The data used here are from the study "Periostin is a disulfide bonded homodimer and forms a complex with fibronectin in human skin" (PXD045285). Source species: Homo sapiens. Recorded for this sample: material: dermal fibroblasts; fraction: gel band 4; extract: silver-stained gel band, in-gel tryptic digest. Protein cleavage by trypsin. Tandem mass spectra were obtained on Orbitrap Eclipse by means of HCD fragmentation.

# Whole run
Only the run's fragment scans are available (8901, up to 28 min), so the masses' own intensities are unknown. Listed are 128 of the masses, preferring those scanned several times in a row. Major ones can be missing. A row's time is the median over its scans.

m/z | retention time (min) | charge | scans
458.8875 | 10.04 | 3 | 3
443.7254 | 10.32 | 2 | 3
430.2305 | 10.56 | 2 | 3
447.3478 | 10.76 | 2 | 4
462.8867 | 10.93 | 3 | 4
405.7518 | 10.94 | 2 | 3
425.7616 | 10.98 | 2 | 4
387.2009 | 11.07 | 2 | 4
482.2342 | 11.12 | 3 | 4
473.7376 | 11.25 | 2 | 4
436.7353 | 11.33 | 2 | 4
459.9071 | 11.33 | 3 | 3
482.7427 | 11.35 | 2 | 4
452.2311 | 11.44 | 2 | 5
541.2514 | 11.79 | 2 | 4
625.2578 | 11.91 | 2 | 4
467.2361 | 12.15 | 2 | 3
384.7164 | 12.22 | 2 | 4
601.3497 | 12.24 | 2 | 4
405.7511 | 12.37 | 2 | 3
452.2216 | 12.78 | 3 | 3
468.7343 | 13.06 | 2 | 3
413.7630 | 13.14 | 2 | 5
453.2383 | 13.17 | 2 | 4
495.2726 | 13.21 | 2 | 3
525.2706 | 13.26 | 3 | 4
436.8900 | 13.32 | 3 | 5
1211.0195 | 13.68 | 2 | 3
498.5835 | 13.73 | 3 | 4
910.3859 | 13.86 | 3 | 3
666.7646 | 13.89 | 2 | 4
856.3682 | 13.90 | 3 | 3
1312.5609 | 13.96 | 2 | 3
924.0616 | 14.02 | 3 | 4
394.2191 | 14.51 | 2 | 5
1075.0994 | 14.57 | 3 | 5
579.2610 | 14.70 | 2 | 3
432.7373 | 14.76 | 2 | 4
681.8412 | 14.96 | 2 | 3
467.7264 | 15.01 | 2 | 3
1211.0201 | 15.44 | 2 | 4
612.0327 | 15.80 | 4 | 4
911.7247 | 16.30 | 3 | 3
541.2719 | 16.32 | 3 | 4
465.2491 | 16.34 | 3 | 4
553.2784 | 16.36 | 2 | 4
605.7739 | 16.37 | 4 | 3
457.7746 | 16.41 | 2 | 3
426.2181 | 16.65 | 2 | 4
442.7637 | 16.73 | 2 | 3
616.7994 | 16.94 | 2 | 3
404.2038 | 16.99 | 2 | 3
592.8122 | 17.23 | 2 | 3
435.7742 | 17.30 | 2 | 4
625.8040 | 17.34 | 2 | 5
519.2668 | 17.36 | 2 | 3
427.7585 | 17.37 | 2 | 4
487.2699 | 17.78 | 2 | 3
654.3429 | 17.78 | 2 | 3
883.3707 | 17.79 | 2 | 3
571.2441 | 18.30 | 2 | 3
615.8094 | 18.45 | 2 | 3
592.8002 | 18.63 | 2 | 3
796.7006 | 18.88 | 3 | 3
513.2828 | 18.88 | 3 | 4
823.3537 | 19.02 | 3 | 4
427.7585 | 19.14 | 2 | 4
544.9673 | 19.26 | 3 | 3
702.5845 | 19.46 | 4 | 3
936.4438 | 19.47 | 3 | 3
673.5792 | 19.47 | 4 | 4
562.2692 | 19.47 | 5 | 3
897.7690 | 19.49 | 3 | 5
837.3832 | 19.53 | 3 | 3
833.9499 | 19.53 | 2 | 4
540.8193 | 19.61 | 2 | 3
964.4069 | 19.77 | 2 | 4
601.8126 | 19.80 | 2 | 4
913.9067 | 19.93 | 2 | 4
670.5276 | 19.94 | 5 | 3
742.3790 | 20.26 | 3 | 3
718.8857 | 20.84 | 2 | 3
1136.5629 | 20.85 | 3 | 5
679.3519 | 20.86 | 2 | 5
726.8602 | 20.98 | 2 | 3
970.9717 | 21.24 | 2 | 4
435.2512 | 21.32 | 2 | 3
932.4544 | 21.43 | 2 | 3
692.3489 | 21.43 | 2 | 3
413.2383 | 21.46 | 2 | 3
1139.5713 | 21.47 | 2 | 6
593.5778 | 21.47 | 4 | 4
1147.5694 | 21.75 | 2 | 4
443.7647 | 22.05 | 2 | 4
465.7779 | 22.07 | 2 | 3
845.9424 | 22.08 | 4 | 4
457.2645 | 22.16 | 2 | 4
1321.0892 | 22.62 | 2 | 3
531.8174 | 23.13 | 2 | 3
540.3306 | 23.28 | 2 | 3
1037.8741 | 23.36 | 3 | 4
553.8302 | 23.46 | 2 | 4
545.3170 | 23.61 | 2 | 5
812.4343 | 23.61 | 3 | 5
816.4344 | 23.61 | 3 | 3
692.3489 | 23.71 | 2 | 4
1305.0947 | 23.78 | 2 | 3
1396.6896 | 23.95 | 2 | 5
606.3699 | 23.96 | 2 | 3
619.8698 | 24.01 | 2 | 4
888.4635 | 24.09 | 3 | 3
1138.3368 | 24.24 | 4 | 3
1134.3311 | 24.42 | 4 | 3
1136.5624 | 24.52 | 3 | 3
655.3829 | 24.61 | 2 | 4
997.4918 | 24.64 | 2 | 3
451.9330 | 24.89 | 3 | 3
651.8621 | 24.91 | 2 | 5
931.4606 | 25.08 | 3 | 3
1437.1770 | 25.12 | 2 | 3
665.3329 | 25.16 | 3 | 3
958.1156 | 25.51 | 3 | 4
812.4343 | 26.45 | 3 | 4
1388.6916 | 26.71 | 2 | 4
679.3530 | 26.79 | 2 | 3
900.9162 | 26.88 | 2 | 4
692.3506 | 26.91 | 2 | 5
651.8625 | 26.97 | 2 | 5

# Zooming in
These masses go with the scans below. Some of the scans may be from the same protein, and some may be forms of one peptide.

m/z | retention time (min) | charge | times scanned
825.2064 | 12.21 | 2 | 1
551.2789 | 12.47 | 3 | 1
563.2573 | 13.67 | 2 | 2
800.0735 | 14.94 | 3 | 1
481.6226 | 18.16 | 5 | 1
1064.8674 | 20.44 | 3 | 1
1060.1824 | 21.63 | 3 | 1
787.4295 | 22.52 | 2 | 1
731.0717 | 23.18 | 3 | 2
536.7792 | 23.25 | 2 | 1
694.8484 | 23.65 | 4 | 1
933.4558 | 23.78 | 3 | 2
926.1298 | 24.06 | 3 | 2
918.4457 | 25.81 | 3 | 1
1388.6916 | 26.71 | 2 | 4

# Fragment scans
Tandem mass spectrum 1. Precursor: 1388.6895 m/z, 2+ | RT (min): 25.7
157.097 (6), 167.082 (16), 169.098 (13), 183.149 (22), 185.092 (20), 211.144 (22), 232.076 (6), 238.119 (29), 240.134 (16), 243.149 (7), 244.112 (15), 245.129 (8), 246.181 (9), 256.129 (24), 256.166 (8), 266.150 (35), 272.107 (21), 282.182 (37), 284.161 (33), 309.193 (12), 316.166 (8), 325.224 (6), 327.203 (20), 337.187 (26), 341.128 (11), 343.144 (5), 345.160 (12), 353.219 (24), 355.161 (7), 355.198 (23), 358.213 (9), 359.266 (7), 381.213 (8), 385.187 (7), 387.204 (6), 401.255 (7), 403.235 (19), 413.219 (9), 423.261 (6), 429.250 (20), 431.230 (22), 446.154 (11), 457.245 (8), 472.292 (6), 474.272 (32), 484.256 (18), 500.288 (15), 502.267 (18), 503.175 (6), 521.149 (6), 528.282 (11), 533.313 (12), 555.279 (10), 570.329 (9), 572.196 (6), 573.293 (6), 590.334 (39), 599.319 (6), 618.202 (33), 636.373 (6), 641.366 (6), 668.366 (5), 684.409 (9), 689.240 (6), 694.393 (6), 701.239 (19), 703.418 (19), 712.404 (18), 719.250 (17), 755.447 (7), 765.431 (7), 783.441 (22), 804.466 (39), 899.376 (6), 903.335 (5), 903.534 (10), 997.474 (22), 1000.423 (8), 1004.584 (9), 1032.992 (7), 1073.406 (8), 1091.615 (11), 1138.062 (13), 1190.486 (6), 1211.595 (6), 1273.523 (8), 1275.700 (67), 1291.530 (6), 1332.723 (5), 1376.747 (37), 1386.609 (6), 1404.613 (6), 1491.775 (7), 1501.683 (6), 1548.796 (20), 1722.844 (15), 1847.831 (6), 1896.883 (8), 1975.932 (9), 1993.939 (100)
Ion assignments: 246.181 -> y2, 359.266 -> y3, 533.313 -> y4, 590.334 -> y5, 703.418 -> y6, 804.466 -> y7, 903.534 -> y8, 1004.584 -> y9, 1091.615 -> y10, 1275.700 -> y12, 1376.747 -> y13, 1491.775 -> y14, 1548.796 -> y15, 1722.844 -> y16, 1896.883 -> y17, 1993.939 -> y18, 997.474 -> y18++, 1032.992 -> y19++, 1138.062 -> y21++, 1211.595 -> y22++, 169.098 -> b2, 256.129 -> b3, 355.198 -> b4, 502.267 -> b5, 599.319 -> b6, 712.404 -> b7, 783.441 -> b8, 1501.683 -> b14, 1975.932 -> y18-H2O, 238.119 -> b3-H2O, 337.187 -> b4-H2O, 484.256 -> b5-H2O, 694.393 -> b7-H2O, 765.431 -> b8-H2O, 327.203 -> a4, 474.272 -> a5, 684.409 -> a7, 755.447 -> a8, 157.097 -> int(PS-CO), 167.082 -> int(PS-H2O), 183.149 -> int(PL-CO), 185.092 -> int(PS), 211.144 -> int(PL), 232.076 -> int(C[+71.0371]G), 244.112 -> int(PC[+71.0371]-CO), 245.129 -> int(FP), 266.150 -> int(PSV-H2O), 272.107 -> int(PC[+71.0371]), 282.182 -> int(PLA), 284.161 -> int(PSV), 343.144 -> int(APC[+71.0371]), 345.160 -> int(LGC[+71.0371]), 358.213 -> int(FPL), 387.204 -> int(C[+71.0371]LV), 429.250 -> int(FPLA), 431.230 -> int(PSVF), 446.154 -> int(PC[+71.0371]C[+71.0371]), 503.175 -> int(PC[+71.0371]C[+71.0371]G), 521.149 -> int(C[+71.0371]C[+71.0371]GD), 528.282 -> int(PSVFP), 573.293 -> int(PSSTVT), 618.202 -> int(PC[+71.0371]C[+71.0371]GD), 641.366 -> int(PSVFPL), 719.250 -> int(PC[+71.0371]C[+71.0371]GDT)
Possible sequences: {"APSVFPLAPC[+71.0371]C[+71.0371]GDTPSSTVTLGC[+71.0371]LVK": "very likely, 90%"}

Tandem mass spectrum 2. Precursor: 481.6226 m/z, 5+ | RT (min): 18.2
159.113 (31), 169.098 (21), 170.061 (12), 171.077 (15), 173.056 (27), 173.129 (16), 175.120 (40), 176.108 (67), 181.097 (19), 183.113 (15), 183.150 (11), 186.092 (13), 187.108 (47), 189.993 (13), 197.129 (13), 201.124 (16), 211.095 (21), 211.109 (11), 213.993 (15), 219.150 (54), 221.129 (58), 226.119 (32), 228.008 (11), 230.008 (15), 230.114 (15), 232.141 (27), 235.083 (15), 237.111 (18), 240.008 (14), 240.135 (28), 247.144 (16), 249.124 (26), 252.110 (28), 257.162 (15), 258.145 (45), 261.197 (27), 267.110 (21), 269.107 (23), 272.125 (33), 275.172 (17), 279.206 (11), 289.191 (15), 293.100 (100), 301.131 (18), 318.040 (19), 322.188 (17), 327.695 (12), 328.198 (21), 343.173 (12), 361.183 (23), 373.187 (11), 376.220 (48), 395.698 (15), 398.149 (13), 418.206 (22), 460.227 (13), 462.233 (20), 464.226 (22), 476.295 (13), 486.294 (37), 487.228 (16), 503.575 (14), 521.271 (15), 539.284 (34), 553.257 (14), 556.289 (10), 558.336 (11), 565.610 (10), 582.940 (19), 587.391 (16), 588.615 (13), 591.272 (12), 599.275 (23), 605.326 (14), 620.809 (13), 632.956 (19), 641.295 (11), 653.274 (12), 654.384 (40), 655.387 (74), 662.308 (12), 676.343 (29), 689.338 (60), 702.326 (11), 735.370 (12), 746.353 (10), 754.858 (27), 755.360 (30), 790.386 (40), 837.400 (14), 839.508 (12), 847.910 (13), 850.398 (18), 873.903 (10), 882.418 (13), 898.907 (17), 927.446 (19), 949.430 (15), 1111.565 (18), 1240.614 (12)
Ion assignments: 275.172 -> y2, 376.220 -> y3, 539.284 -> y4, 676.343 -> y5, 226.119 -> y5+++, 790.386 -> y6, 395.698 -> y6++, 927.446 -> y7, 464.226 -> y7++, 1111.565 -> y9, 556.289 -> y9++, 1240.614 -> y10, 620.809 -> y10++, 689.338 -> y11++, 173.056 -> b2, 272.125 -> b3, 257.162 -> y2-H2O, 258.145 -> y2-NH3, 521.271 -> y4-H2O, 322.188 -> int(ALH)
Possible sequences: {"GDVFTC[+71.0371]SVM[+15.9949]HEALHNHYTQK": "very likely, 90%"}

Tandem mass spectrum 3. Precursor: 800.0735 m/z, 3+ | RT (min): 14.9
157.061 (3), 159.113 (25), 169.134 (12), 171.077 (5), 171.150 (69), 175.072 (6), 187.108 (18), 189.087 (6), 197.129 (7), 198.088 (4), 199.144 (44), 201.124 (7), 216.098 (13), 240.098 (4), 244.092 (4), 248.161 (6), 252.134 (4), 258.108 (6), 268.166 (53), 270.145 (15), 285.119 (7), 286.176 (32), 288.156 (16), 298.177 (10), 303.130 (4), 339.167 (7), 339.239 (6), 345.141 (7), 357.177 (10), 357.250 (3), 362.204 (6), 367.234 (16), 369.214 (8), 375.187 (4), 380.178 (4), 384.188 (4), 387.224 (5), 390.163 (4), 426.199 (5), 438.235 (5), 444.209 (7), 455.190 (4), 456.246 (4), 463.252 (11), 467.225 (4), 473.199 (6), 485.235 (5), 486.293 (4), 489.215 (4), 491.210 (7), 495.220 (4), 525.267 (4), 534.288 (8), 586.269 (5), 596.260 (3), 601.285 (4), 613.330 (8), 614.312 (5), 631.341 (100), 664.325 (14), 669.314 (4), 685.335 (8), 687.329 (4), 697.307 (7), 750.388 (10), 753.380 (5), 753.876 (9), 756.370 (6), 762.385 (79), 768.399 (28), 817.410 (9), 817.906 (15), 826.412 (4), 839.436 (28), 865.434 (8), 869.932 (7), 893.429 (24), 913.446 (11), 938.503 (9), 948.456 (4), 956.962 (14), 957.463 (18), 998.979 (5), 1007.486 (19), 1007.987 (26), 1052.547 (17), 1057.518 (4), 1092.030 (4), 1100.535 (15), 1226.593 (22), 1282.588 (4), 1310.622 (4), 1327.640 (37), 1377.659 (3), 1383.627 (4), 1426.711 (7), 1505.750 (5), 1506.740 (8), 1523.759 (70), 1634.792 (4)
Ion assignments: 248.161 -> y2, 362.204 -> y3, 463.252 -> y4, 534.288 -> y5, 631.341 -> y6, 768.399 -> y7, 839.436 -> y8, 938.503 -> y9, 1052.547 -> y10, 1226.593 -> y11, 1327.640 -> y12, 664.325 -> y12++, 1426.711 -> y13, 1523.759 -> y14, 762.385 -> y14++, 826.412 -> y15++, 869.932 -> y16++, 913.446 -> y17++, 956.962 -> y18++, 1007.486 -> y19++, 1100.535 -> y21++, 199.144 -> b2, 286.176 -> b3, 486.293 -> b5, 613.330 -> y6-H2O, 614.312 -> y6-NH3, 750.388 -> y7-H2O, 1310.622 -> y12-NH3, 1505.750 -> y14-H2O, 1506.740 -> y14-NH3, 753.380 -> y14-H2O++, 753.876 -> y14-NH3++, 1634.792 -> y15-NH3, 817.410 -> y15-H2O++, 817.906 -> y15-NH3++, 948.456 -> y18-NH3++, 998.979 -> y19-NH3++, 1092.030 -> y21-NH3++, 268.166 -> b3-H2O, 367.234 -> b4-H2O, 171.150 -> a2, 157.061 -> int(SS-H2O), 159.113 -> int(VS-CO), 169.134 -> int(PV-CO), 171.077 -> int(TS-H2O), 175.072 -> int(SS), 187.108 -> int(VS), 189.087 -> int(TS), 197.129 -> int(PV), 198.088 -> int(SQ-H2O), 201.124 -> int(VT), 216.098 -> int(SQ), 252.134 -> int(PAT-H2O), 270.145 -> int(PAT), 285.119 -> int(SSQ-H2O), 288.156 -> int(SVT), 298.177 -> int(PVT), 303.130 -> int(SSQ), 375.187 -> int(SVTS), 384.188 -> int(PATN), 387.224 -> int(VSVT), 390.163 -> int(SSSQ), 485.235 -> int(PATNT), 489.215 -> int(VTC[+71.0371]N), 586.269 -> int(PVTC[+71.0371]N), 685.335 -> int(PVTC[+71.0371]NV), 957.463 -> y18++ isotope, 1007.987 -> y19++ isotope
Possible sequences: {"VVSVTSSSQPVTC[+71.0371]NVAHPATNTK": "very likely, 90%"}

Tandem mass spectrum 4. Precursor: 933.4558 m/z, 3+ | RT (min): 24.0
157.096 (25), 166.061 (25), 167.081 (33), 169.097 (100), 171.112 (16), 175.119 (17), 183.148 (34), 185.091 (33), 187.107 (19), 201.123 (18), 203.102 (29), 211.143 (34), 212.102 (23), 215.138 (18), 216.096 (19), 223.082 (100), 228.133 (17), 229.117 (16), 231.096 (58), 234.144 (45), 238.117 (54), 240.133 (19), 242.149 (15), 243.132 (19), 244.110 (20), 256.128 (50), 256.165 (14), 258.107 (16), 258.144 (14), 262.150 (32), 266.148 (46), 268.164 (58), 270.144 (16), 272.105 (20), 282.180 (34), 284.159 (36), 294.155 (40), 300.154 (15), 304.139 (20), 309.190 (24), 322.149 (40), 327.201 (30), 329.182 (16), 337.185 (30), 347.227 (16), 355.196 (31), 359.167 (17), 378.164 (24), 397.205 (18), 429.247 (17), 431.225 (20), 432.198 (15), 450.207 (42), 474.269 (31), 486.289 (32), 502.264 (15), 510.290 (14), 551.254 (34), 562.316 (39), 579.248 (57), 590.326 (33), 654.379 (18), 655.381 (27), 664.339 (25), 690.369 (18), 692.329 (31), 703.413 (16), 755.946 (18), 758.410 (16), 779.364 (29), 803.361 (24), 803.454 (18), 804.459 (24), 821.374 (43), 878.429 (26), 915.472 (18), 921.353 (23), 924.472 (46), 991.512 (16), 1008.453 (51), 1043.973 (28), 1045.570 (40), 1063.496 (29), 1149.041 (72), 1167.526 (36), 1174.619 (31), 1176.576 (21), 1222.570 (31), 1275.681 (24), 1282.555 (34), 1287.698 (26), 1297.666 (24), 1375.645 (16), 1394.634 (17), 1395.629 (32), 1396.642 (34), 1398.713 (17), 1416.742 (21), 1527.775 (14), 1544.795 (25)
Ion assignments: 590.326 -> y5, 703.413 -> y6, 804.459 -> y7, 1275.681 -> y12, 1008.453 -> y18++, 1043.973 -> y19++, 1149.041 -> y21++, 1222.570 -> y22++, 169.097 -> b2, 256.128 -> b3, 355.196 -> b4, 502.264 -> b5, 238.117 -> b3-H2O, 337.185 -> b4-H2O, 228.133 -> a3, 327.201 -> a4, 474.269 -> a5, 266.148 -> int(PSV-H2O), 282.180 -> int(PLA), 284.159 -> int(PSV), 429.247 -> int(FPLA), 431.225 -> int(PSVF)
Possible sequences: {"APSVFPLAPC[Propionamide]C[Propionamide]GDTPSSTVTLGC[Propionamide]LVK with a sodium ion in place of a proton (+21.982 Da); the site is not settled": "toss-up, 40%", "anything else": "toss-up, 60%"}

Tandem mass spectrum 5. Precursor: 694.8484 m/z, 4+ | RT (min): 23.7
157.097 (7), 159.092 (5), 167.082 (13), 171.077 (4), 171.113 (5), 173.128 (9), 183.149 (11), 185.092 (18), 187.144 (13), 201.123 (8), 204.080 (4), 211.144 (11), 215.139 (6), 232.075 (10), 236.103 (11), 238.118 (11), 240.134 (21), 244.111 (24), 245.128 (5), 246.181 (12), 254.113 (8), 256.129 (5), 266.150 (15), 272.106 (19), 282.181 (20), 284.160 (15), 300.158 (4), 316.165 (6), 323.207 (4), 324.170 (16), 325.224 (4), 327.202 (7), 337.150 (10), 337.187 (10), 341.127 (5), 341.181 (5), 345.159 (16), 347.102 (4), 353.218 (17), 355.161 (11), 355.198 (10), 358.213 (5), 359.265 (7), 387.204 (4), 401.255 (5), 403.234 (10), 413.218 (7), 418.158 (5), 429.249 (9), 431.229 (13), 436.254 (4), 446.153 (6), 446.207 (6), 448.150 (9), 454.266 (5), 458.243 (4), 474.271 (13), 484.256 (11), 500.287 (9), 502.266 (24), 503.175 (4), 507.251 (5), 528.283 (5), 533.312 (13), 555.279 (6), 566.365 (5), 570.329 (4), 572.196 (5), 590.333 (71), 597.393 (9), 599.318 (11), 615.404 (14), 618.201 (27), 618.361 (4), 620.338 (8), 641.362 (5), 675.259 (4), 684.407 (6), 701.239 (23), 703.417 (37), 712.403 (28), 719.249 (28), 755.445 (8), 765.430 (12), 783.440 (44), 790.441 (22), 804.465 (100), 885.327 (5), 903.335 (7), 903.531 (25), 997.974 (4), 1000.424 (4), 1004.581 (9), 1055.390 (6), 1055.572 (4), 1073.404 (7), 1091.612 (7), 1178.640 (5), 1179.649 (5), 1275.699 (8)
The same neutral mass as scan 1, at another charge, but 2 min earlier. Shared peaks include scan 1's y4, y5, y6, y7, y8, y9, y10 and y12.
Ion assignments: 246.181 -> y2, 359.265 -> y3, 533.312 -> y4, 590.333 -> y5, 703.417 -> y6, 804.465 -> y7, 903.531 -> y8, 1004.581 -> y9, 1091.612 -> y10, 1178.640 -> y11, 1275.699 -> y12, 256.129 -> b3, 355.198 -> b4, 502.266 -> b5, 599.318 -> b6, 712.403 -> b7, 783.440 -> b8, 238.118 -> b3-H2O, 337.187 -> b4-H2O, 484.256 -> b5-H2O, 765.430 -> b8-H2O, 327.202 -> a4, 474.271 -> a5, 684.407 -> a7, 755.445 -> a8, 266.150 -> int(PSV-H2O), 282.181 -> int(PLA), 284.160 -> int(PSV), 345.159 -> int(LGC[+71.0371]), 347.102 -> int(C[+71.0371]GD), 358.213 -> int(FPL), 387.204 -> int(C[+71.0371]LV), 429.249 -> int(FPLA), 431.229 -> int(PSVF), 446.153 -> int(PC[+71.0371]C[+71.0371]), 446.207 -> int(TLGC[+71.0371]), 448.150 -> int(C[+71.0371]GDT), 458.243 -> int(LGC[+71.0371]L), 503.175 -> int(PC[+71.0371]C[+71.0371]G), 528.283 -> int(PSVFP), 618.201 -> int(PC[+71.0371]C[+71.0371]GD), 641.362 -> int(PSVFPL), 719.249 -> int(PC[+71.0371]C[+71.0371]GDT), 1179.649 -> y11 isotope
Possible sequences: {"APSVFPLAPC[+71.0371]C[+71.0371]GDTPSSTVTLGC[+71.0371]LVK": "very likely, 90%"}

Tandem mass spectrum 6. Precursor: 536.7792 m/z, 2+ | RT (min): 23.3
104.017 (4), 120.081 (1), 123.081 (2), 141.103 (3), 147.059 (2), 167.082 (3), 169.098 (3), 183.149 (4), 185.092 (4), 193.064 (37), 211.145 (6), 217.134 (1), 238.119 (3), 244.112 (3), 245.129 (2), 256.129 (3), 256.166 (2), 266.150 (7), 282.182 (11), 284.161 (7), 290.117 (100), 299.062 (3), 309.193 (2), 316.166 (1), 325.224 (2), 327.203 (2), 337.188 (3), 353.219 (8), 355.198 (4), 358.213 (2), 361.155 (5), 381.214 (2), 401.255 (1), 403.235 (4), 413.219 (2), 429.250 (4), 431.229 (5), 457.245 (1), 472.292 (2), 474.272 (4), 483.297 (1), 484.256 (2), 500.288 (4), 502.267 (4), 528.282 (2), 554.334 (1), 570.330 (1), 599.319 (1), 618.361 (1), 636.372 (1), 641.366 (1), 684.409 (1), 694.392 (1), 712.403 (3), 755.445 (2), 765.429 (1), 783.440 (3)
Compared with scan 1, the neutral mass is about 1703.82 Da lighter. Shared peaks include scan 1's b2, b3, b4, b5, b6, b7 and b8. Moved by the same mass: that scan's y17 to 193.064 (y1 here), y18 to 290.117 (y2 here).
Ion assignments: 193.064 -> y1, 290.117 -> y2, 361.155 -> y3, 169.098 -> b2, 256.129 -> b3, 355.198 -> b4, 502.267 -> b5, 599.319 -> b6, 712.403 -> b7, 783.440 -> b8, 238.119 -> b3-H2O, 337.188 -> b4-H2O, 484.256 -> b5-H2O, 694.392 -> b7-H2O, 765.429 -> b8-H2O, 141.103 -> a2, 327.203 -> a4, 474.272 -> a5, 684.409 -> a7, 755.445 -> a8, 167.082 -> int(PS-H2O), 183.149 -> int(PL-CO), 185.092 -> int(PS), 211.145 -> int(PL), 217.134 -> int(FP-CO), 245.129 -> int(FP), 266.150 -> int(PSV-H2O), 282.182 -> int(PLA), 284.161 -> int(PSV), 358.213 -> int(FPL), 429.250 -> int(FPLA), 431.229 -> int(PSVF), 528.282 -> int(PSVFP), 641.366 -> int(PSVFPL), 120.081 -> imm F
Possible sequences: {"APSVFPLAPC[+71.0371]": "very likely, 90%"}

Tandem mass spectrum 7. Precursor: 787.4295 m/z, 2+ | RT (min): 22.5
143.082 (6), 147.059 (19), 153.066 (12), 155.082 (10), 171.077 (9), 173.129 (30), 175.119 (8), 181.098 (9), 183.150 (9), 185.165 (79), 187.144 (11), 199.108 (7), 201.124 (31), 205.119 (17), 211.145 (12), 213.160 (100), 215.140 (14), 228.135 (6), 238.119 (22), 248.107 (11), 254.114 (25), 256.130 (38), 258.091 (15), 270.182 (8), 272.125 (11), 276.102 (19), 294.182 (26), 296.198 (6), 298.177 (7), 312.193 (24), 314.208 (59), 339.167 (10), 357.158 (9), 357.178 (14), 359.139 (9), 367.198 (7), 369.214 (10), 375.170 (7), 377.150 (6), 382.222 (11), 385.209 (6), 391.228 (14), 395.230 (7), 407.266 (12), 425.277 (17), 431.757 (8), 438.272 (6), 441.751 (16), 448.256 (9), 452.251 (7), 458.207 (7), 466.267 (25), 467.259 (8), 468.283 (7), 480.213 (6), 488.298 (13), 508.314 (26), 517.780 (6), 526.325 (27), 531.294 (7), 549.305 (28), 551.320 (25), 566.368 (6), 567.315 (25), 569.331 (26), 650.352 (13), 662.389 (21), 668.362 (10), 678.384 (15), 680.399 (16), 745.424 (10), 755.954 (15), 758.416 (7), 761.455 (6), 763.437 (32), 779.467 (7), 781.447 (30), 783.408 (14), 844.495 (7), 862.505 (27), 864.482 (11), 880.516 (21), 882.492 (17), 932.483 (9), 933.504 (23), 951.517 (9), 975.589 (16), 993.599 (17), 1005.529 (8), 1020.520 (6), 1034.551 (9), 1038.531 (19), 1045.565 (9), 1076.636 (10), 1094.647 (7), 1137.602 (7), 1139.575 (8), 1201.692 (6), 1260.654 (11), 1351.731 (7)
Ion assignments: 205.119 -> y2, 480.213 -> y4, 1260.654 -> y12, 213.160 -> b2, 314.208 -> b3, 779.467 -> b8, 880.516 -> b9, 993.599 -> b10, 1094.647 -> b11, 296.198 -> b3-H2O, 761.455 -> b8-H2O, 862.505 -> b9-H2O, 975.589 -> b10-H2O, 1076.636 -> b11-H2O, 1351.731 -> b13-H2O, 185.165 -> a2, 238.119 -> int(TPG-H2O), 256.130 -> int(TPG), 298.177 -> int(VTP), 357.158 -> int(C[+71.0371]TV-H2O), 359.139 -> int(TC[+71.0371]T-H2O), 369.214 -> int(TPGL), 375.170 -> int(C[+71.0371]TV), 377.150 -> int(TC[+71.0371]T), 466.267 -> int(PTPGL), 567.315 -> int(PTPGLT)
Possible sequences: {"LVTPTPGLTLTC[+71.0371]TVS": "likely, 65%", "LVTPTGPLTLTC[+71.0371]TVS": "long shot, 25%"}
Two adjacent residues could be the other way round.

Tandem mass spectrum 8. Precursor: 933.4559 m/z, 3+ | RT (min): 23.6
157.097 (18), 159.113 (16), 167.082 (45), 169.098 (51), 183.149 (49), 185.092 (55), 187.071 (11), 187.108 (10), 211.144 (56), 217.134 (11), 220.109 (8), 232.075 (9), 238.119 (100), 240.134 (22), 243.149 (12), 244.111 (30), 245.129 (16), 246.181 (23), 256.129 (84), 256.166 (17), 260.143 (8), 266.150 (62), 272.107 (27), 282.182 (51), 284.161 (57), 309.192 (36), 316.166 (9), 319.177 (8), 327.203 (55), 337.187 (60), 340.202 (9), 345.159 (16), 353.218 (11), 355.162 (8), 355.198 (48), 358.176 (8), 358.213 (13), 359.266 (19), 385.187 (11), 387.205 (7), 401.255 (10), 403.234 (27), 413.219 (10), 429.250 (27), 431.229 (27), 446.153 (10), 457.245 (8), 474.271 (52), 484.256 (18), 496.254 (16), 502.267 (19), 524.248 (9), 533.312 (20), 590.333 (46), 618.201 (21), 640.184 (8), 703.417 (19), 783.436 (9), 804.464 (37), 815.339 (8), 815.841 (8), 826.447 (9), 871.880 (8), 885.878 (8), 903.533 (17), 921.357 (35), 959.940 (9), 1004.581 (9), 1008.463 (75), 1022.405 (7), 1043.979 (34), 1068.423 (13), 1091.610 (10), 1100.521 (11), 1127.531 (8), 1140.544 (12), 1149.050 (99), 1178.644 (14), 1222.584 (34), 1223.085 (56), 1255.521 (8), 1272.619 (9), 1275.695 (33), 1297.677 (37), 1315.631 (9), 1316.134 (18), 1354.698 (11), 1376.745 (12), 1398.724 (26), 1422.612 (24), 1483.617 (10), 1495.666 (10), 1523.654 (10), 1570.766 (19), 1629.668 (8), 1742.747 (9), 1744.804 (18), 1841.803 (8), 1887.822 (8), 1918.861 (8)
Ion assignments: 246.181 -> y2, 359.266 -> y3, 533.312 -> y4, 590.333 -> y5, 703.417 -> y6, 804.464 -> y7, 903.533 -> y8, 1004.581 -> y9, 1091.610 -> y10, 1178.644 -> y11, 1275.695 -> y12, 1376.745 -> y13, 1570.766 -> y15, 1744.804 -> y16, 1918.861 -> y17, 959.940 -> y17++, 1008.463 -> y18++, 1043.979 -> y19++, 1100.521 -> y20++, 1149.050 -> y21++, 1222.584 -> y22++, 1315.631 -> y24++, 169.098 -> b2, 256.129 -> b3, 355.198 -> b4, 502.267 -> b5, 783.436 -> b8, 1422.612 -> b13, 1523.654 -> b14, 1140.544 -> y21-NH3++, 238.119 -> b3-H2O, 337.187 -> b4-H2O, 484.256 -> b5-H2O, 327.203 -> a4, 474.271 -> a5, 1495.666 -> a14, 157.097 -> int(PS-CO), 159.113 -> int(SV-CO), 167.082 -> int(PS-H2O), 183.149 -> int(PL-CO), 185.092 -> int(PS), 187.108 -> int(SV), 211.144 -> int(PL), 217.134 -> int(FP-CO), 232.075 -> int(C[+71.0371]G), 244.111 -> int(PC[+71.0371]-CO), 245.129 -> int(FP), 266.150 -> int(PSV-H2O), 272.107 -> int(PC[+71.0371]), 282.182 -> int(PLA), 284.161 -> int(PSV), 345.159 -> int(LGC[+71.0371]), 358.213 -> int(FPL), 387.205 -> int(C[+71.0371]LV), 429.250 -> int(FPLA), 431.229 -> int(PSVF), 446.153 -> int(PC[+71.0371]C[+71.0371]), 640.184 -> int(PC[+71.0371]C[+71.0371]GD[+21.9819]), 1223.085 -> y22++ isotope, 1316.134 -> y24++ isotope
Possible sequences: {"APSVFPLAPC[Propionamide]C[Propionamide]GDTPSSTVTLGC[Propionamide]LVK, carrying a sodium ion in place of a proton (+21.982 Da) at an undetermined site": "toss-up, 40%", "anything else": "toss-up, 60%"}

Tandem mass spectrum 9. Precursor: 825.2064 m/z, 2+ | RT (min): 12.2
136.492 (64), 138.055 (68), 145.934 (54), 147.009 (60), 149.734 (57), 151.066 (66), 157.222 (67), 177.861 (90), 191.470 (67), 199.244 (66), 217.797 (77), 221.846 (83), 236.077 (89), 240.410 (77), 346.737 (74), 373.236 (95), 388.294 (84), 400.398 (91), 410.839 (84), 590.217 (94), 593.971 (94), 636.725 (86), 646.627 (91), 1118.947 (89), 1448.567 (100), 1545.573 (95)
Ion assignments: -
Possible sequences: unidentified

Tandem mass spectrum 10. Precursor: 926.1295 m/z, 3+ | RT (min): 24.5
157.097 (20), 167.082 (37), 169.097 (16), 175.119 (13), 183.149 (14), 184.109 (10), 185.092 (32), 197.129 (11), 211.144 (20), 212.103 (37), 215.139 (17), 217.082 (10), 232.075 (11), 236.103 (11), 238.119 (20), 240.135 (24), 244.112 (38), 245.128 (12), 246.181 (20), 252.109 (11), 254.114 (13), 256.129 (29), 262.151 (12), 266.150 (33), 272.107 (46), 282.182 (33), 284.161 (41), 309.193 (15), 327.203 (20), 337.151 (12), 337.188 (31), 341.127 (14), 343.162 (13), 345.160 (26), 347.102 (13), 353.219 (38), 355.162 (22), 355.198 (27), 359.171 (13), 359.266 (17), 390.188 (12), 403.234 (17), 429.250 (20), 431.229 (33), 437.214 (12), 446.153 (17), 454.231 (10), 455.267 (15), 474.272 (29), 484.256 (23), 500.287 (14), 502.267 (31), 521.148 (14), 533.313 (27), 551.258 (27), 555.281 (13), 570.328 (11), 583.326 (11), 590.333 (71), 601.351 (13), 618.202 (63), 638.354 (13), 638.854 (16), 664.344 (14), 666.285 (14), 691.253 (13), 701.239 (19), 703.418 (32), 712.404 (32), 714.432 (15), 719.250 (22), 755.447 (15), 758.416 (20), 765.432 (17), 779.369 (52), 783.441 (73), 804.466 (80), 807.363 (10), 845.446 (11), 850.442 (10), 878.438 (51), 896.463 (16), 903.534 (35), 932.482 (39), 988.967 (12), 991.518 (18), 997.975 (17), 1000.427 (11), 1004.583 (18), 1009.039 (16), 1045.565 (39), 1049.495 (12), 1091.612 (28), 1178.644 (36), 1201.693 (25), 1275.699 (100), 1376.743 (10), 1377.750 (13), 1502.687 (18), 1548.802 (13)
The same neutral mass as scan 5, in a different charge state. Shared peaks include that scan's y5, y6, y7, y8, y9, y10, y11 and y12.
Ion assignments: 246.181 -> y2, 359.266 -> y3, 533.313 -> y4, 590.333 -> y5, 703.418 -> y6, 804.466 -> y7, 903.534 -> y8, 1004.583 -> y9, 1091.612 -> y10, 1178.644 -> y11, 1275.699 -> y12, 638.354 -> y12++, 1376.743 -> y13, 1548.802 -> y15, 169.097 -> b2, 256.129 -> b3, 355.198 -> b4, 502.267 -> b5, 712.404 -> b7, 783.441 -> b8, 988.967 -> y18-NH3++, 238.119 -> b3-H2O, 337.188 -> b4-H2O, 484.256 -> b5-H2O, 765.432 -> b8-H2O, 327.203 -> a4, 474.272 -> a5, 755.447 -> a8, 266.150 -> int(PSV-H2O), 282.182 -> int(PLA), 284.161 -> int(PSV), 345.160 -> int(LGC[+71.0371]), 347.102 -> int(C[+71.0371]GD), 429.250 -> int(FPLA), 431.229 -> int(PSVF), 446.153 -> int(PC[+71.0371]C[+71.0371]), 521.148 -> int(C[+71.0371]C[+71.0371]GD), 618.202 -> int(PC[+71.0371]C[+71.0371]GD), 719.250 -> int(PC[+71.0371]C[+71.0371]GDT), 638.854 -> y12++ isotope, 1377.750 -> y13 isotope
Possible sequences: {"APSVFPLAPC[+71.0371]C[+71.0371]GDTPSSTVTLGC[+71.0371]LVK": "very likely, 90%"}

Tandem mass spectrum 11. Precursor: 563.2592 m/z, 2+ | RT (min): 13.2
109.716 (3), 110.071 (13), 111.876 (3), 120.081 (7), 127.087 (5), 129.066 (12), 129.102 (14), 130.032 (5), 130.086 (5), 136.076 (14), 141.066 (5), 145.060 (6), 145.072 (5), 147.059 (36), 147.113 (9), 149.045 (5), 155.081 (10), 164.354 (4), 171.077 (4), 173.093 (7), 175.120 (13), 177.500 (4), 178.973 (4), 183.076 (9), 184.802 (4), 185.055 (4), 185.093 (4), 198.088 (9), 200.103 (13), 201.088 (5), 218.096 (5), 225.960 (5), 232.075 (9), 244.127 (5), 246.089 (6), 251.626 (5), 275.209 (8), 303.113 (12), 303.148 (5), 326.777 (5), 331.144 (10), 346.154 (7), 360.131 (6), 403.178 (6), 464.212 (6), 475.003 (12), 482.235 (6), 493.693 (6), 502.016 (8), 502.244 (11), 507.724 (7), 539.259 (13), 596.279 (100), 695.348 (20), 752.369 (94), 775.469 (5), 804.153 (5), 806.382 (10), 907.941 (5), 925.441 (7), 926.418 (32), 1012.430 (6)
Ion assignments: 175.120 -> y1, 482.235 -> y4, 539.259 -> y5, 596.279 -> y6, 695.348 -> y7, 752.369 -> y8, 926.418 -> y9, 129.066 -> b2, 200.103 -> b3, 145.060 -> int(GS), 218.096 -> int(AC[+71.0371]-CO), 232.075 -> int(C[+71.0371]G), 246.089 -> int(AC[+71.0371]), 303.113 -> int(GAC[+71.0371]), 331.144 -> int(C[+71.0371]GV), 136.076 -> imm Y
Possible sequences: {"AGAC[+71.0371]GVGGYGSR": "very likely, 90%"}
From: Keratin, type II cytoskeletal 5 (KRT5, P13647) (or a close relative), a common contaminant

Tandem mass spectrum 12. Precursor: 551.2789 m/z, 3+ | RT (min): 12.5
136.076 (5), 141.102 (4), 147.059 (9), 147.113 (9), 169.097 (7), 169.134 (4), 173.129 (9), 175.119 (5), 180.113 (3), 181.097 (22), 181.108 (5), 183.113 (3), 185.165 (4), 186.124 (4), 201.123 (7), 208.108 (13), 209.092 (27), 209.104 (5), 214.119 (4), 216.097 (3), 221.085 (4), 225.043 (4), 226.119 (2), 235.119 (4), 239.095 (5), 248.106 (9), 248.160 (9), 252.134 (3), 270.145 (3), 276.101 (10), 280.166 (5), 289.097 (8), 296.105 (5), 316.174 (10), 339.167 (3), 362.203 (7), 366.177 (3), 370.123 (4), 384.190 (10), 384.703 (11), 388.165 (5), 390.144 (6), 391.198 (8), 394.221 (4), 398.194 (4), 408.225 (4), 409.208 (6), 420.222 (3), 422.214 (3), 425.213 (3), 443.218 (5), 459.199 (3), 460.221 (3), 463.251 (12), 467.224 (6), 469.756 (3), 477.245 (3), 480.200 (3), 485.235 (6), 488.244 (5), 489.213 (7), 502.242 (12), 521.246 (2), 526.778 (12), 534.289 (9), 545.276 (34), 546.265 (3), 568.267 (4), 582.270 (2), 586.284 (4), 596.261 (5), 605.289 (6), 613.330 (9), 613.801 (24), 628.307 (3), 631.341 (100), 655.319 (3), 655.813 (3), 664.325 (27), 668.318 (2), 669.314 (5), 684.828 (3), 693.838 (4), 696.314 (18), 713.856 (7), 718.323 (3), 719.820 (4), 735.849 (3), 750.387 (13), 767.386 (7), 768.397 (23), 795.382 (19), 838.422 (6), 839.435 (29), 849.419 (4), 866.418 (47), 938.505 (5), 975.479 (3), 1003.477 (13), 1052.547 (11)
Against scan 3, the neutral mass is about 746.38 Da lighter. Recurring here: that scan's y4, y5, y6, y7, y8, y9, y10 and y12++.
Ion assignments: 147.113 -> y1, 248.160 -> y2, 362.203 -> y3, 463.251 -> y4, 534.289 -> y5, 631.341 -> y6, 316.174 -> y6++, 768.397 -> y7, 384.703 -> y7++, 839.435 -> y8, 420.222 -> y8++, 938.505 -> y9, 469.756 -> y9++, 1052.547 -> y10, 526.778 -> y10++, 613.801 -> y11++, 664.325 -> y12++, 443.218 -> y12+++, 713.856 -> y13++, 226.119 -> b2, 613.330 -> y6-H2O, 750.387 -> y7-H2O, 605.289 -> y11-NH3++, 655.319 -> y12-H2O++, 655.813 -> y12-NH3++, 208.108 -> b2-H2O, 209.092 -> b2-NH3, 408.225 -> b4-H2O, 409.208 -> b4-NH3, 582.270 -> b5-H2O, 696.314 -> b6-H2O, 795.382 -> b7-H2O, 866.418 -> b8-H2O, 1003.477 -> b9-H2O, 502.242 -> b9-H2O++, 586.284 -> b11-H2O++, 693.838 -> b13-H2O++, 545.276 -> parent-H2O+++, 141.102 -> int(PA-CO), 169.097 -> int(PA), 173.129 -> int(VT-CO), 181.108 -> int(AH-CO), 183.113 -> int(VT-H2O), 186.124 -> int(NV-CO), 201.123 -> int(VT), 209.104 -> int(AH), 214.119 -> int(NV), 216.097 -> int(TN), 235.119 -> int(HP), 248.106 -> int(TC[+71.0371]-CO), 252.134 -> int(PAT-H2O), 270.145 -> int(PAT), 276.101 -> int(TC[+71.0371]), 289.097 -> int(C[+71.0371]N), 384.190 -> int(PATN), 388.165 -> int(C[+71.0371]NV), 390.144 -> int(TC[+71.0371]N), 422.214 -> int(NVAH), 459.199 -> int(C[+71.0371]NVA), 485.235 -> int(PATNT), 489.213 -> int(VTC[+71.0371]N)
Possible sequences: {"QPVTC[+71.0371]NVAHPATNTK": "very likely, 90%"}

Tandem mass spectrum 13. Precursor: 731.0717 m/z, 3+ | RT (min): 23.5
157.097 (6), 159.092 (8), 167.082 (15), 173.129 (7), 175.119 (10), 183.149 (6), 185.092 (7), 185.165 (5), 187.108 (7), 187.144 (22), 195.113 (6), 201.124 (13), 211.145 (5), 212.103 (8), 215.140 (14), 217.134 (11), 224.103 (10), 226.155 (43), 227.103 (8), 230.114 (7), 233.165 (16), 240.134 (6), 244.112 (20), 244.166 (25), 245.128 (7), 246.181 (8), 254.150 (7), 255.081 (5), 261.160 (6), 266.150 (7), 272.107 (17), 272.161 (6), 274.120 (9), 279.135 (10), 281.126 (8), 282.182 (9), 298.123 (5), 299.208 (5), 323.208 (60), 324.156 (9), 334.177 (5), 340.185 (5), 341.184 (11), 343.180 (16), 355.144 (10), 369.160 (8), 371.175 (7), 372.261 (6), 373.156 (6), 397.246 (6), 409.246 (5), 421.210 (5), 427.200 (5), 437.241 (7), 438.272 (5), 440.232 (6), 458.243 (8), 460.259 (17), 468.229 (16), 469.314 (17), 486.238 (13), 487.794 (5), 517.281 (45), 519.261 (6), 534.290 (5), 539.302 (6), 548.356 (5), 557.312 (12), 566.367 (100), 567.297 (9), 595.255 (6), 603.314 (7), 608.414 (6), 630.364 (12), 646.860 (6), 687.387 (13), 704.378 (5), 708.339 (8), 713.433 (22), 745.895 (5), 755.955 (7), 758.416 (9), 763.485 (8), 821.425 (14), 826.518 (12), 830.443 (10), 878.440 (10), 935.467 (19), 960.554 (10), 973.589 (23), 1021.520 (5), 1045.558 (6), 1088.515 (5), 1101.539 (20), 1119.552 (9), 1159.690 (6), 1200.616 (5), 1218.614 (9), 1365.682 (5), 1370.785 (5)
Ion assignments: 244.166 -> y2, 372.261 -> y3, 469.314 -> y4, 566.367 -> y5, 713.433 -> y6, 826.518 -> y7, 973.589 -> y8, 1159.690 -> y10, 1370.785 -> y13, 960.554 -> y18++, 272.107 -> b2, 369.160 -> b3, 595.255 -> b5, 708.339 -> b6, 821.425 -> b7, 878.440 -> b8, 935.467 -> b9, 1119.552 -> b11, 1218.614 -> b12, 1365.682 -> b13, 226.155 -> y2-H2O, 1101.539 -> b11-H2O, 1200.616 -> b12-H2O, 244.112 -> a2, 212.103 -> int(GGP), 323.208 -> int(PPK), 324.156 -> int(PPE), 334.177 -> int(SVF), 340.185 -> int(PEL), 341.184 -> int(GPSV), 421.210 -> int(PPPE), 437.241 -> int(PPEL), 534.290 -> int(PPPEL)
Possible sequences: {"C[+71.0371]PPPELLGGPSVFIFPPKPK": "very likely, 90%"}

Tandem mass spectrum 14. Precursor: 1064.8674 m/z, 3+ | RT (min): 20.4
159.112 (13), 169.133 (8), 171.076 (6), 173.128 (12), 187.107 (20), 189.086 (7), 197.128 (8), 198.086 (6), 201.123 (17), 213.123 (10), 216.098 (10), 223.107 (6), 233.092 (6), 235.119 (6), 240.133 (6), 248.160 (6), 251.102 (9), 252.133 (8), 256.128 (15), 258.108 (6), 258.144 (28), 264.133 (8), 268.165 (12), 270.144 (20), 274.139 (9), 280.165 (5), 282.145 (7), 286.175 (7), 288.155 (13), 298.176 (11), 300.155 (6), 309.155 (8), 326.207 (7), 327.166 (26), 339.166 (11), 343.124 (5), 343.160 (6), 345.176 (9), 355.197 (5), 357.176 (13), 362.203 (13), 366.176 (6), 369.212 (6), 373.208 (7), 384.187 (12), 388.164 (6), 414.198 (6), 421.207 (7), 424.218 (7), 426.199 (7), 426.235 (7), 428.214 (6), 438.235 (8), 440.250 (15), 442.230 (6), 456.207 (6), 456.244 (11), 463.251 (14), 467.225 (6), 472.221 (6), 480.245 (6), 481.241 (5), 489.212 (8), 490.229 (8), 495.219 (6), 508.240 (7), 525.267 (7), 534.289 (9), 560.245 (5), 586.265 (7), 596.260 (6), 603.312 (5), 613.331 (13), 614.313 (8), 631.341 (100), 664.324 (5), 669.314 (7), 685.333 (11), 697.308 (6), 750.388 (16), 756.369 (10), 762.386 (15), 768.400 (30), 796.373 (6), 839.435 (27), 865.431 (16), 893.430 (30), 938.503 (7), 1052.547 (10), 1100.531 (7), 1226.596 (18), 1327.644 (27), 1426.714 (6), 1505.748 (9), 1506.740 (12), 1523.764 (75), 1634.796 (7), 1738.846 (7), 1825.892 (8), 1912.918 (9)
Relative to scan 3, the neutral mass is about 794.38 Da heavier. Recurring here: that scan's y10, y11, y12, y12++, y13, y14, y14++ and y21++.
Ion assignments: 248.160 -> y2, 362.203 -> y3, 463.251 -> y4, 534.289 -> y5, 631.341 -> y6, 768.400 -> y7, 839.435 -> y8, 938.503 -> y9, 1052.547 -> y10, 1226.596 -> y11, 1327.644 -> y12, 664.324 -> y12++, 1426.714 -> y13, 1523.764 -> y14, 762.386 -> y14++, 1738.846 -> y16, 1825.892 -> y17, 1912.918 -> y18, 1100.531 -> y21++, 258.144 -> b3, 421.207 -> b4, 508.240 -> b5, 345.176 -> y3-NH3, 613.331 -> y6-H2O, 614.313 -> y6-NH3, 750.388 -> y7-H2O, 1505.748 -> y14-H2O, 1506.740 -> y14-NH3, 1634.796 -> y15-NH3, 240.133 -> b3-H2O, 490.229 -> b5-H2O, 603.312 -> b6-H2O, 480.245 -> a5, 159.112 -> int(SV-CO), 169.133 -> int(PV-CO), 171.076 -> int(TS-H2O), 173.128 -> int(SL-CO), 187.107 -> int(SV), 189.086 -> int(TS), 197.128 -> int(PV), 198.086 -> int(SQ-H2O), 201.123 -> int(SL), 216.098 -> int(SQ), 223.107 -> int(YS-CO), 233.092 -> int(YS-H2O), 235.119 -> int(HP), 251.102 -> int(YS), 252.133 -> int(PAT-H2O), 256.128 -> int(SSV-H2O), 268.165 -> int(SVV-H2O), 270.144 -> int(PAT), 274.139 -> int(SSV), 280.165 -> int(PVT-H2O), 286.175 -> int(SVV), 288.155 -> int(SLS), 298.176 -> int(PVT), 373.208 -> int(SSVV), 384.187 -> int(PATN), 388.164 -> int(C[+71.0371]NV), 426.235 -> int(QPVT), 472.221 -> int(PVTC[+71.0371]), 489.212 -> int(VTC[+71.0371]N), 586.265 -> int(PVTC[+71.0371]N), 685.333 -> int(PVTC[+71.0371]NV)
Possible sequences: {"SGLYSLSSVVSVTSSSQPVTC[+71.0371]NVAHPATNTK": "very likely, 90%"}

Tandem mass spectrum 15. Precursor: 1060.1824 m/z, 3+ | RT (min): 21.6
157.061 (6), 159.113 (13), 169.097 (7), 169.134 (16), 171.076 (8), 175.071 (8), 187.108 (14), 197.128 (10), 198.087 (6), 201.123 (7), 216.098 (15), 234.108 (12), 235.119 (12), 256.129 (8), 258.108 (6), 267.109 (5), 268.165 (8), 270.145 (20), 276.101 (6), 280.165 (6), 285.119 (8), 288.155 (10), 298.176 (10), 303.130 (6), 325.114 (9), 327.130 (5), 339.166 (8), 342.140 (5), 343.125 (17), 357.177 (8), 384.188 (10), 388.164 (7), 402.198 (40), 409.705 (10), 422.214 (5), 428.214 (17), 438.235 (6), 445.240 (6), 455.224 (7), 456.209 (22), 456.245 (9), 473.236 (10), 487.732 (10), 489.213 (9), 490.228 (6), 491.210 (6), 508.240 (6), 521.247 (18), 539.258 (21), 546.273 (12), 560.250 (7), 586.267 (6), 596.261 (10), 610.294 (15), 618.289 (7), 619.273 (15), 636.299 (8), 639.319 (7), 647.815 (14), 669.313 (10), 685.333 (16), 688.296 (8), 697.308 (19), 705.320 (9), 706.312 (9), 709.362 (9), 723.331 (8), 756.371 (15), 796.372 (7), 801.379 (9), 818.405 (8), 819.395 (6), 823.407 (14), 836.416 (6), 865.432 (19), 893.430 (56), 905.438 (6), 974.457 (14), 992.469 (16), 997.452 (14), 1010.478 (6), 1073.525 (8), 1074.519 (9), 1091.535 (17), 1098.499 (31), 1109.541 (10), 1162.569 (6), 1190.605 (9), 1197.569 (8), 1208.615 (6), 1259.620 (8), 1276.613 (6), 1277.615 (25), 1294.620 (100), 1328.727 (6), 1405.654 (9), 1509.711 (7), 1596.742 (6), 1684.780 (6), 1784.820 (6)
Ion assignments: 234.108 -> y2, 402.198 -> y4, 539.258 -> y5, 610.294 -> y6, 709.362 -> y7, 823.407 -> y8, 997.452 -> y9, 1098.499 -> y10, 1197.569 -> y11, 1294.620 -> y12, 647.815 -> y12++, 1509.711 -> y14, 1596.742 -> y15, 1784.820 -> y17, 216.098 -> b2, 303.130 -> b3, 473.236 -> b5, 636.299 -> b6, 723.331 -> b7, 836.416 -> b8, 1010.478 -> b10, 1109.541 -> b11, 1208.615 -> b12, 384.188 -> y4-H2O, 521.247 -> y5-H2O, 490.228 -> y9-H2O++, 1276.613 -> y12-H2O, 1405.654 -> y13-NH3, 198.087 -> b2-H2O, 285.119 -> b3-H2O, 342.140 -> b4-H2O, 343.125 -> b4-NH3, 455.224 -> b5-H2O, 456.209 -> b5-NH3, 618.289 -> b6-H2O, 619.273 -> b6-NH3, 705.320 -> b7-H2O, 818.405 -> b8-H2O, 819.395 -> b8-NH3, 905.438 -> b9-H2O, 992.469 -> b10-H2O, 1091.535 -> b11-H2O, 1190.605 -> b12-H2O, 445.240 -> a5, 157.061 -> int(SS-H2O), 159.113 -> int(SV-CO), 169.097 -> int(PA), 169.134 -> int(PV-CO), 175.071 -> int(SS), 187.108 -> int(SV), 197.128 -> int(PV), 201.123 -> int(SL), 235.119 -> int(HP), 270.145 -> int(PAT), 276.101 -> int(TC[+71.0371]), 280.165 -> int(PVT-H2O), 288.155 -> int(SLS), 298.176 -> int(PVT), 388.164 -> int(C[+71.0371]NV), 422.214 -> int(NVAH), 489.213 -> int(VTC[+71.0371]N), 586.267 -> int(PVTC[+71.0371]N), 685.333 -> int(PVTC[+71.0371]NV)
Possible sequences: {"QSSGLYSLSSVVSVTSSSQPVTC[+71.0371]NVAHPATN": "very likely, 90%"}

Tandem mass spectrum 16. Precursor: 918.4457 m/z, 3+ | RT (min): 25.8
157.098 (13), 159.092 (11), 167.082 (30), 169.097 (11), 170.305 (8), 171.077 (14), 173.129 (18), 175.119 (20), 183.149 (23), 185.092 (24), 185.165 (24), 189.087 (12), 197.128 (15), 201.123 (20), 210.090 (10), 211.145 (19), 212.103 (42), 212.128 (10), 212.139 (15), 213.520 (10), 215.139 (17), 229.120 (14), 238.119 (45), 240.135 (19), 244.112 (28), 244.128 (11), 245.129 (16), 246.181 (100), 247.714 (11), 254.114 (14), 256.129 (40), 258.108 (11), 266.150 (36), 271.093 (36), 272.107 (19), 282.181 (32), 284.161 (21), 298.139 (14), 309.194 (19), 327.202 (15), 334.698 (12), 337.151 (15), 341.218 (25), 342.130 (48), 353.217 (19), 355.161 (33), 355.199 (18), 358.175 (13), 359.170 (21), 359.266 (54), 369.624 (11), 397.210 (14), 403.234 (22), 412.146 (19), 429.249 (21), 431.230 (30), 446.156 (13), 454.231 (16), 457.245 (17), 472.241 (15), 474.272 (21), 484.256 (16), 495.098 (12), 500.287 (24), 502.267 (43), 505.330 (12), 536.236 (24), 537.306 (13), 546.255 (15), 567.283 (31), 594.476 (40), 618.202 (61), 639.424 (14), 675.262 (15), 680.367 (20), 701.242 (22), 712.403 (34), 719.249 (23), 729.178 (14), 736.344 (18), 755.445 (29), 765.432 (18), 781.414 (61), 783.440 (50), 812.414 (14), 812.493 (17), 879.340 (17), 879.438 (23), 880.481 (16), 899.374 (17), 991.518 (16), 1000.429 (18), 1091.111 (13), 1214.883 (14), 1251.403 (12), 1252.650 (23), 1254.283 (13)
Ion assignments: 246.181 -> y2, 359.266 -> y3, 567.283 -> y5, 680.367 -> y6, 781.414 -> y7, 1252.650 -> y12, 169.097 -> b2, 256.129 -> b3, 355.199 -> b4, 502.267 -> b5, 712.403 -> b7, 783.440 -> b8, 238.119 -> b3-H2O, 484.256 -> b5-H2O, 765.432 -> b8-H2O, 327.202 -> a4, 474.272 -> a5, 755.445 -> a8, 266.150 -> int(PSV-H2O), 282.181 -> int(PLA), 284.161 -> int(PSV), 429.249 -> int(FPLA), 431.230 -> int(PSVF), 446.156 -> int(PC[+71.0371]C[+71.0371]), 472.241 -> int(PSSTV), 618.202 -> int(PC[+71.0371]C[+71.0371]GD), 719.249 -> int(PC[+71.0371]C[+71.0371]GDT)
Possible sequences: {"APSVFPLAPC[+71.0371]C[+71.0371]GDTPSSTVTLGC[+47.9847]LVK": "toss-up, 40%", "anything else": "toss-up, 60%"}

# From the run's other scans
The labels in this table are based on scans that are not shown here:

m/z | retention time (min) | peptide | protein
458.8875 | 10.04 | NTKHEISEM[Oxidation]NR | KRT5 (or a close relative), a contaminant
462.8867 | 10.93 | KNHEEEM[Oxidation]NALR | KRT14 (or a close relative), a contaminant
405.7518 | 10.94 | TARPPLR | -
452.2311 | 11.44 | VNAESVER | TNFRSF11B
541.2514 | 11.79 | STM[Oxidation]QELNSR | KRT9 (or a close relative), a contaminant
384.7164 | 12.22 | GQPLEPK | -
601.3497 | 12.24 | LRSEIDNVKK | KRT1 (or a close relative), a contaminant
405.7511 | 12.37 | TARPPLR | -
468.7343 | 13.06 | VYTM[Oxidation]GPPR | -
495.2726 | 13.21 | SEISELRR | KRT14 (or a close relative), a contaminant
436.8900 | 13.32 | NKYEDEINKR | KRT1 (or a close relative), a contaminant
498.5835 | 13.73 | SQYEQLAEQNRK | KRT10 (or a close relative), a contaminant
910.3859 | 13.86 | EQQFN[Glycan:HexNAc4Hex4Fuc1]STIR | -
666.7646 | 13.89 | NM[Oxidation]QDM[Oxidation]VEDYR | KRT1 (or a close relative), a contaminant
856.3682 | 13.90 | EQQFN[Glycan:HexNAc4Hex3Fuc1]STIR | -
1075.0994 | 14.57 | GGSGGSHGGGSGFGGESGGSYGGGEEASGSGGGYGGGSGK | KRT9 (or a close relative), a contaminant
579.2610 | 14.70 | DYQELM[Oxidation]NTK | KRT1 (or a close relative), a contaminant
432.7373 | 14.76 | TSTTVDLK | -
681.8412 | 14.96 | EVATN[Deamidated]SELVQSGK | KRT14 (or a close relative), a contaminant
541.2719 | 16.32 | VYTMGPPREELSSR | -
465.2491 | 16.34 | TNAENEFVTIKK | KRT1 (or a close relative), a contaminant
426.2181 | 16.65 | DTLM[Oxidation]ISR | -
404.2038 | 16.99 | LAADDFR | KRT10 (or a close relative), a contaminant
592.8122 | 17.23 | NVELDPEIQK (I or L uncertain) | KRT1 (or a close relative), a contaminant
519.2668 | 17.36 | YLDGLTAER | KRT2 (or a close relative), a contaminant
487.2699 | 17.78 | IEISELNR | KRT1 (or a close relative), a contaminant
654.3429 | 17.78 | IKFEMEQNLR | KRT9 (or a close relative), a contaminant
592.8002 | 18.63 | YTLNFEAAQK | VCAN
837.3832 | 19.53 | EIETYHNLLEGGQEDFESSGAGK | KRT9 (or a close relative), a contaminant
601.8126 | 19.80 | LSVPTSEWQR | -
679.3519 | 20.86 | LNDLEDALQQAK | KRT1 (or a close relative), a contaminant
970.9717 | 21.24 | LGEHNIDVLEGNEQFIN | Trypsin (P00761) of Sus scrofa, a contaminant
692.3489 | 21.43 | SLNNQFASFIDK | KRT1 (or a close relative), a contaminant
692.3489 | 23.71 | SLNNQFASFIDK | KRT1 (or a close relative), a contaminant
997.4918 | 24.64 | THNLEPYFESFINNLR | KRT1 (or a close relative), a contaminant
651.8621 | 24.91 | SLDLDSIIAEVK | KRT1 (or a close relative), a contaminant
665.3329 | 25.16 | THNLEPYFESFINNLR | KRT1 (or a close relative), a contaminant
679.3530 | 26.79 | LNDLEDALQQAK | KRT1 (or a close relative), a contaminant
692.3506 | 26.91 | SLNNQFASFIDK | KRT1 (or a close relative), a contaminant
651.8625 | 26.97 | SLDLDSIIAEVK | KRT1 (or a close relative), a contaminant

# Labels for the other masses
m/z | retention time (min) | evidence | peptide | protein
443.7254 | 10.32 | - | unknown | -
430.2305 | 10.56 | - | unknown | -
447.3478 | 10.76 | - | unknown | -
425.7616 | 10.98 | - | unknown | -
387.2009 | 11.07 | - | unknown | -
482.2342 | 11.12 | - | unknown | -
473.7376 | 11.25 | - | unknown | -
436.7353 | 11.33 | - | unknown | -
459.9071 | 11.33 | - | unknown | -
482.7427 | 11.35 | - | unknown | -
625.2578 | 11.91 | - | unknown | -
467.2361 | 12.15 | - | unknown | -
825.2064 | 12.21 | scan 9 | unknown | -
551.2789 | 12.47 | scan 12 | QPVTC[+71.0371]NVAHPATNTK | -
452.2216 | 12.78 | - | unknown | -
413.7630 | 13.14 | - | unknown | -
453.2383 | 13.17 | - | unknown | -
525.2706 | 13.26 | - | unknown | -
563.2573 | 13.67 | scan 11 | AGAC[+71.0371]GVGGYGSR | KRT5 (or a close relative), a contaminant
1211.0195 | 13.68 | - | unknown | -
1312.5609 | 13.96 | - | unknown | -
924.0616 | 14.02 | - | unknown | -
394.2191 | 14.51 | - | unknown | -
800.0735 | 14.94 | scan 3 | VVSVTSSSQPVTC[+71.0371]NVAHPATNTK | -
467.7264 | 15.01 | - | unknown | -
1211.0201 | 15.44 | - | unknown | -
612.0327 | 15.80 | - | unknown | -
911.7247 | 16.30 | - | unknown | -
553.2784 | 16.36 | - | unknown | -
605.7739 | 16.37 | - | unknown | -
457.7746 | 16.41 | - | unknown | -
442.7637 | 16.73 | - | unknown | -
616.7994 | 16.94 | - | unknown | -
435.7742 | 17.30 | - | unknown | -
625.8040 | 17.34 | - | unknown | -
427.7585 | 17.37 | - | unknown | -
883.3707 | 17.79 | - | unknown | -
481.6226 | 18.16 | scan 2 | GDVFTC[+71.0371]SVM[+15.9949]HEALHNHYTQK | -
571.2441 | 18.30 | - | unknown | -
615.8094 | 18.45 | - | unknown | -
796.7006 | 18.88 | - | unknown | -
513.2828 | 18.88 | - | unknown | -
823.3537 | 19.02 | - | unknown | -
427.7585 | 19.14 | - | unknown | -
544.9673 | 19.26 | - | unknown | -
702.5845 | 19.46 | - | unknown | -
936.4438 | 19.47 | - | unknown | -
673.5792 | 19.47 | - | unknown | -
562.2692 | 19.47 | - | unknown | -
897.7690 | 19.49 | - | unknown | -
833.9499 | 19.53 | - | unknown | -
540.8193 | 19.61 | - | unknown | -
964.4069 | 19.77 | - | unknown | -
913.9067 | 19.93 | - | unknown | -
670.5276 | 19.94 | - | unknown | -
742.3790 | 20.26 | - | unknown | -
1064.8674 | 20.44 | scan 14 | SGLYSLSSVVSVTSSSQPVTC[+71.0371]NVAHPATNTK | -
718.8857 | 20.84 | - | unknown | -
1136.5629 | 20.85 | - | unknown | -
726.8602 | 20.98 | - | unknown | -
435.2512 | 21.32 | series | likely a PEG-type polymer or detergent, in a series 44.026 Da apart in neutral mass | -
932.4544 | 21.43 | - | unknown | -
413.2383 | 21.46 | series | likely a PEG-type polymer or detergent, in a series 44.026 Da apart in neutral mass | -
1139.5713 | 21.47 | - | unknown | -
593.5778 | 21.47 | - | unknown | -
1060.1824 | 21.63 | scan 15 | QSSGLYSLSSVVSVTSSSQPVTC[+71.0371]NVAHPATN | -
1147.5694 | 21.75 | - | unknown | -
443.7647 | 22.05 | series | likely a PEG-type polymer or detergent, in a series 44.026 Da apart in neutral mass | -
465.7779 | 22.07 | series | likely a PEG-type polymer or detergent, in a series 44.026 Da apart in neutral mass | -
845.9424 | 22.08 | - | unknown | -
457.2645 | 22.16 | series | likely a PEG-type polymer or detergent, in a series 44.026 Da apart in neutral mass | -
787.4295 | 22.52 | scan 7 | LVTPTPGLTLTC[+71.0371]TVS (uncertain) | -
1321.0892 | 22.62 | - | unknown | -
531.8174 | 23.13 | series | likely a PEG-type polymer or detergent, in a series 44.026 Da apart in neutral mass | -
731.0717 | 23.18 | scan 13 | C[+71.0371]PPPELLGGPSVFIFPPKPK | -
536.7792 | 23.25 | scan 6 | APSVFPLAPC[+71.0371] | -
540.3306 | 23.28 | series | likely a PEG-type polymer or detergent, in a series 44.026 Da apart in neutral mass | -
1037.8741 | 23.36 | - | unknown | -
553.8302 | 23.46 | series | likely a PEG-type polymer or detergent, in a series 44.026 Da apart in neutral mass | -
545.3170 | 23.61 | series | likely a PEG-type polymer or detergent, in a series 44.026 Da apart in neutral mass | -
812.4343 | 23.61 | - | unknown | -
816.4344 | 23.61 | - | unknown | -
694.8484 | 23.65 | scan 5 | APSVFPLAPC[+71.0371]C[+71.0371]GDTPSSTVTLGC[+71.0371]LVK | -
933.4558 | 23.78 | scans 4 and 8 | APSVFPLAPC[Propionamide]C[Propionamide]GDTPSSTVTLGC[Propionamide]LVK, carrying a sodium ion in place of a proton (+21.982 Da) at an undetermined site (only a guess) | -
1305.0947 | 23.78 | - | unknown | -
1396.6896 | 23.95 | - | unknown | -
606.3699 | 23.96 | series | likely a PEG-type polymer or detergent, in a series 44.026 Da apart in neutral mass | -
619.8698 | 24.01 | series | likely a PEG-type polymer or detergent, in a series 44.026 Da apart in neutral mass | -
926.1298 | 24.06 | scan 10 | APSVFPLAPC[+71.0371]C[+71.0371]GDTPSSTVTLGC[+71.0371]LVK | -
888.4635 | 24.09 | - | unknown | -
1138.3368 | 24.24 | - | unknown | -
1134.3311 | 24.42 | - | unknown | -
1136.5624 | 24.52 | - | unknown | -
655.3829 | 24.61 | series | likely a PEG-type polymer or detergent, in a series 44.026 Da apart in neutral mass | -
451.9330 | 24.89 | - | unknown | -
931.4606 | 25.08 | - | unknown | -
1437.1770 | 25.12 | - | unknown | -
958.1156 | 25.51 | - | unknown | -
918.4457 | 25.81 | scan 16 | APSVFPLAPC[+71.0371]C[+71.0371]GDTPSSTVTLGC[+47.9847]LVK (only a guess) | -
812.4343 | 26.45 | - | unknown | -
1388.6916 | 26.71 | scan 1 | APSVFPLAPC[+71.0371]C[+71.0371]GDTPSSTVTLGC[+71.0371]LVK | -
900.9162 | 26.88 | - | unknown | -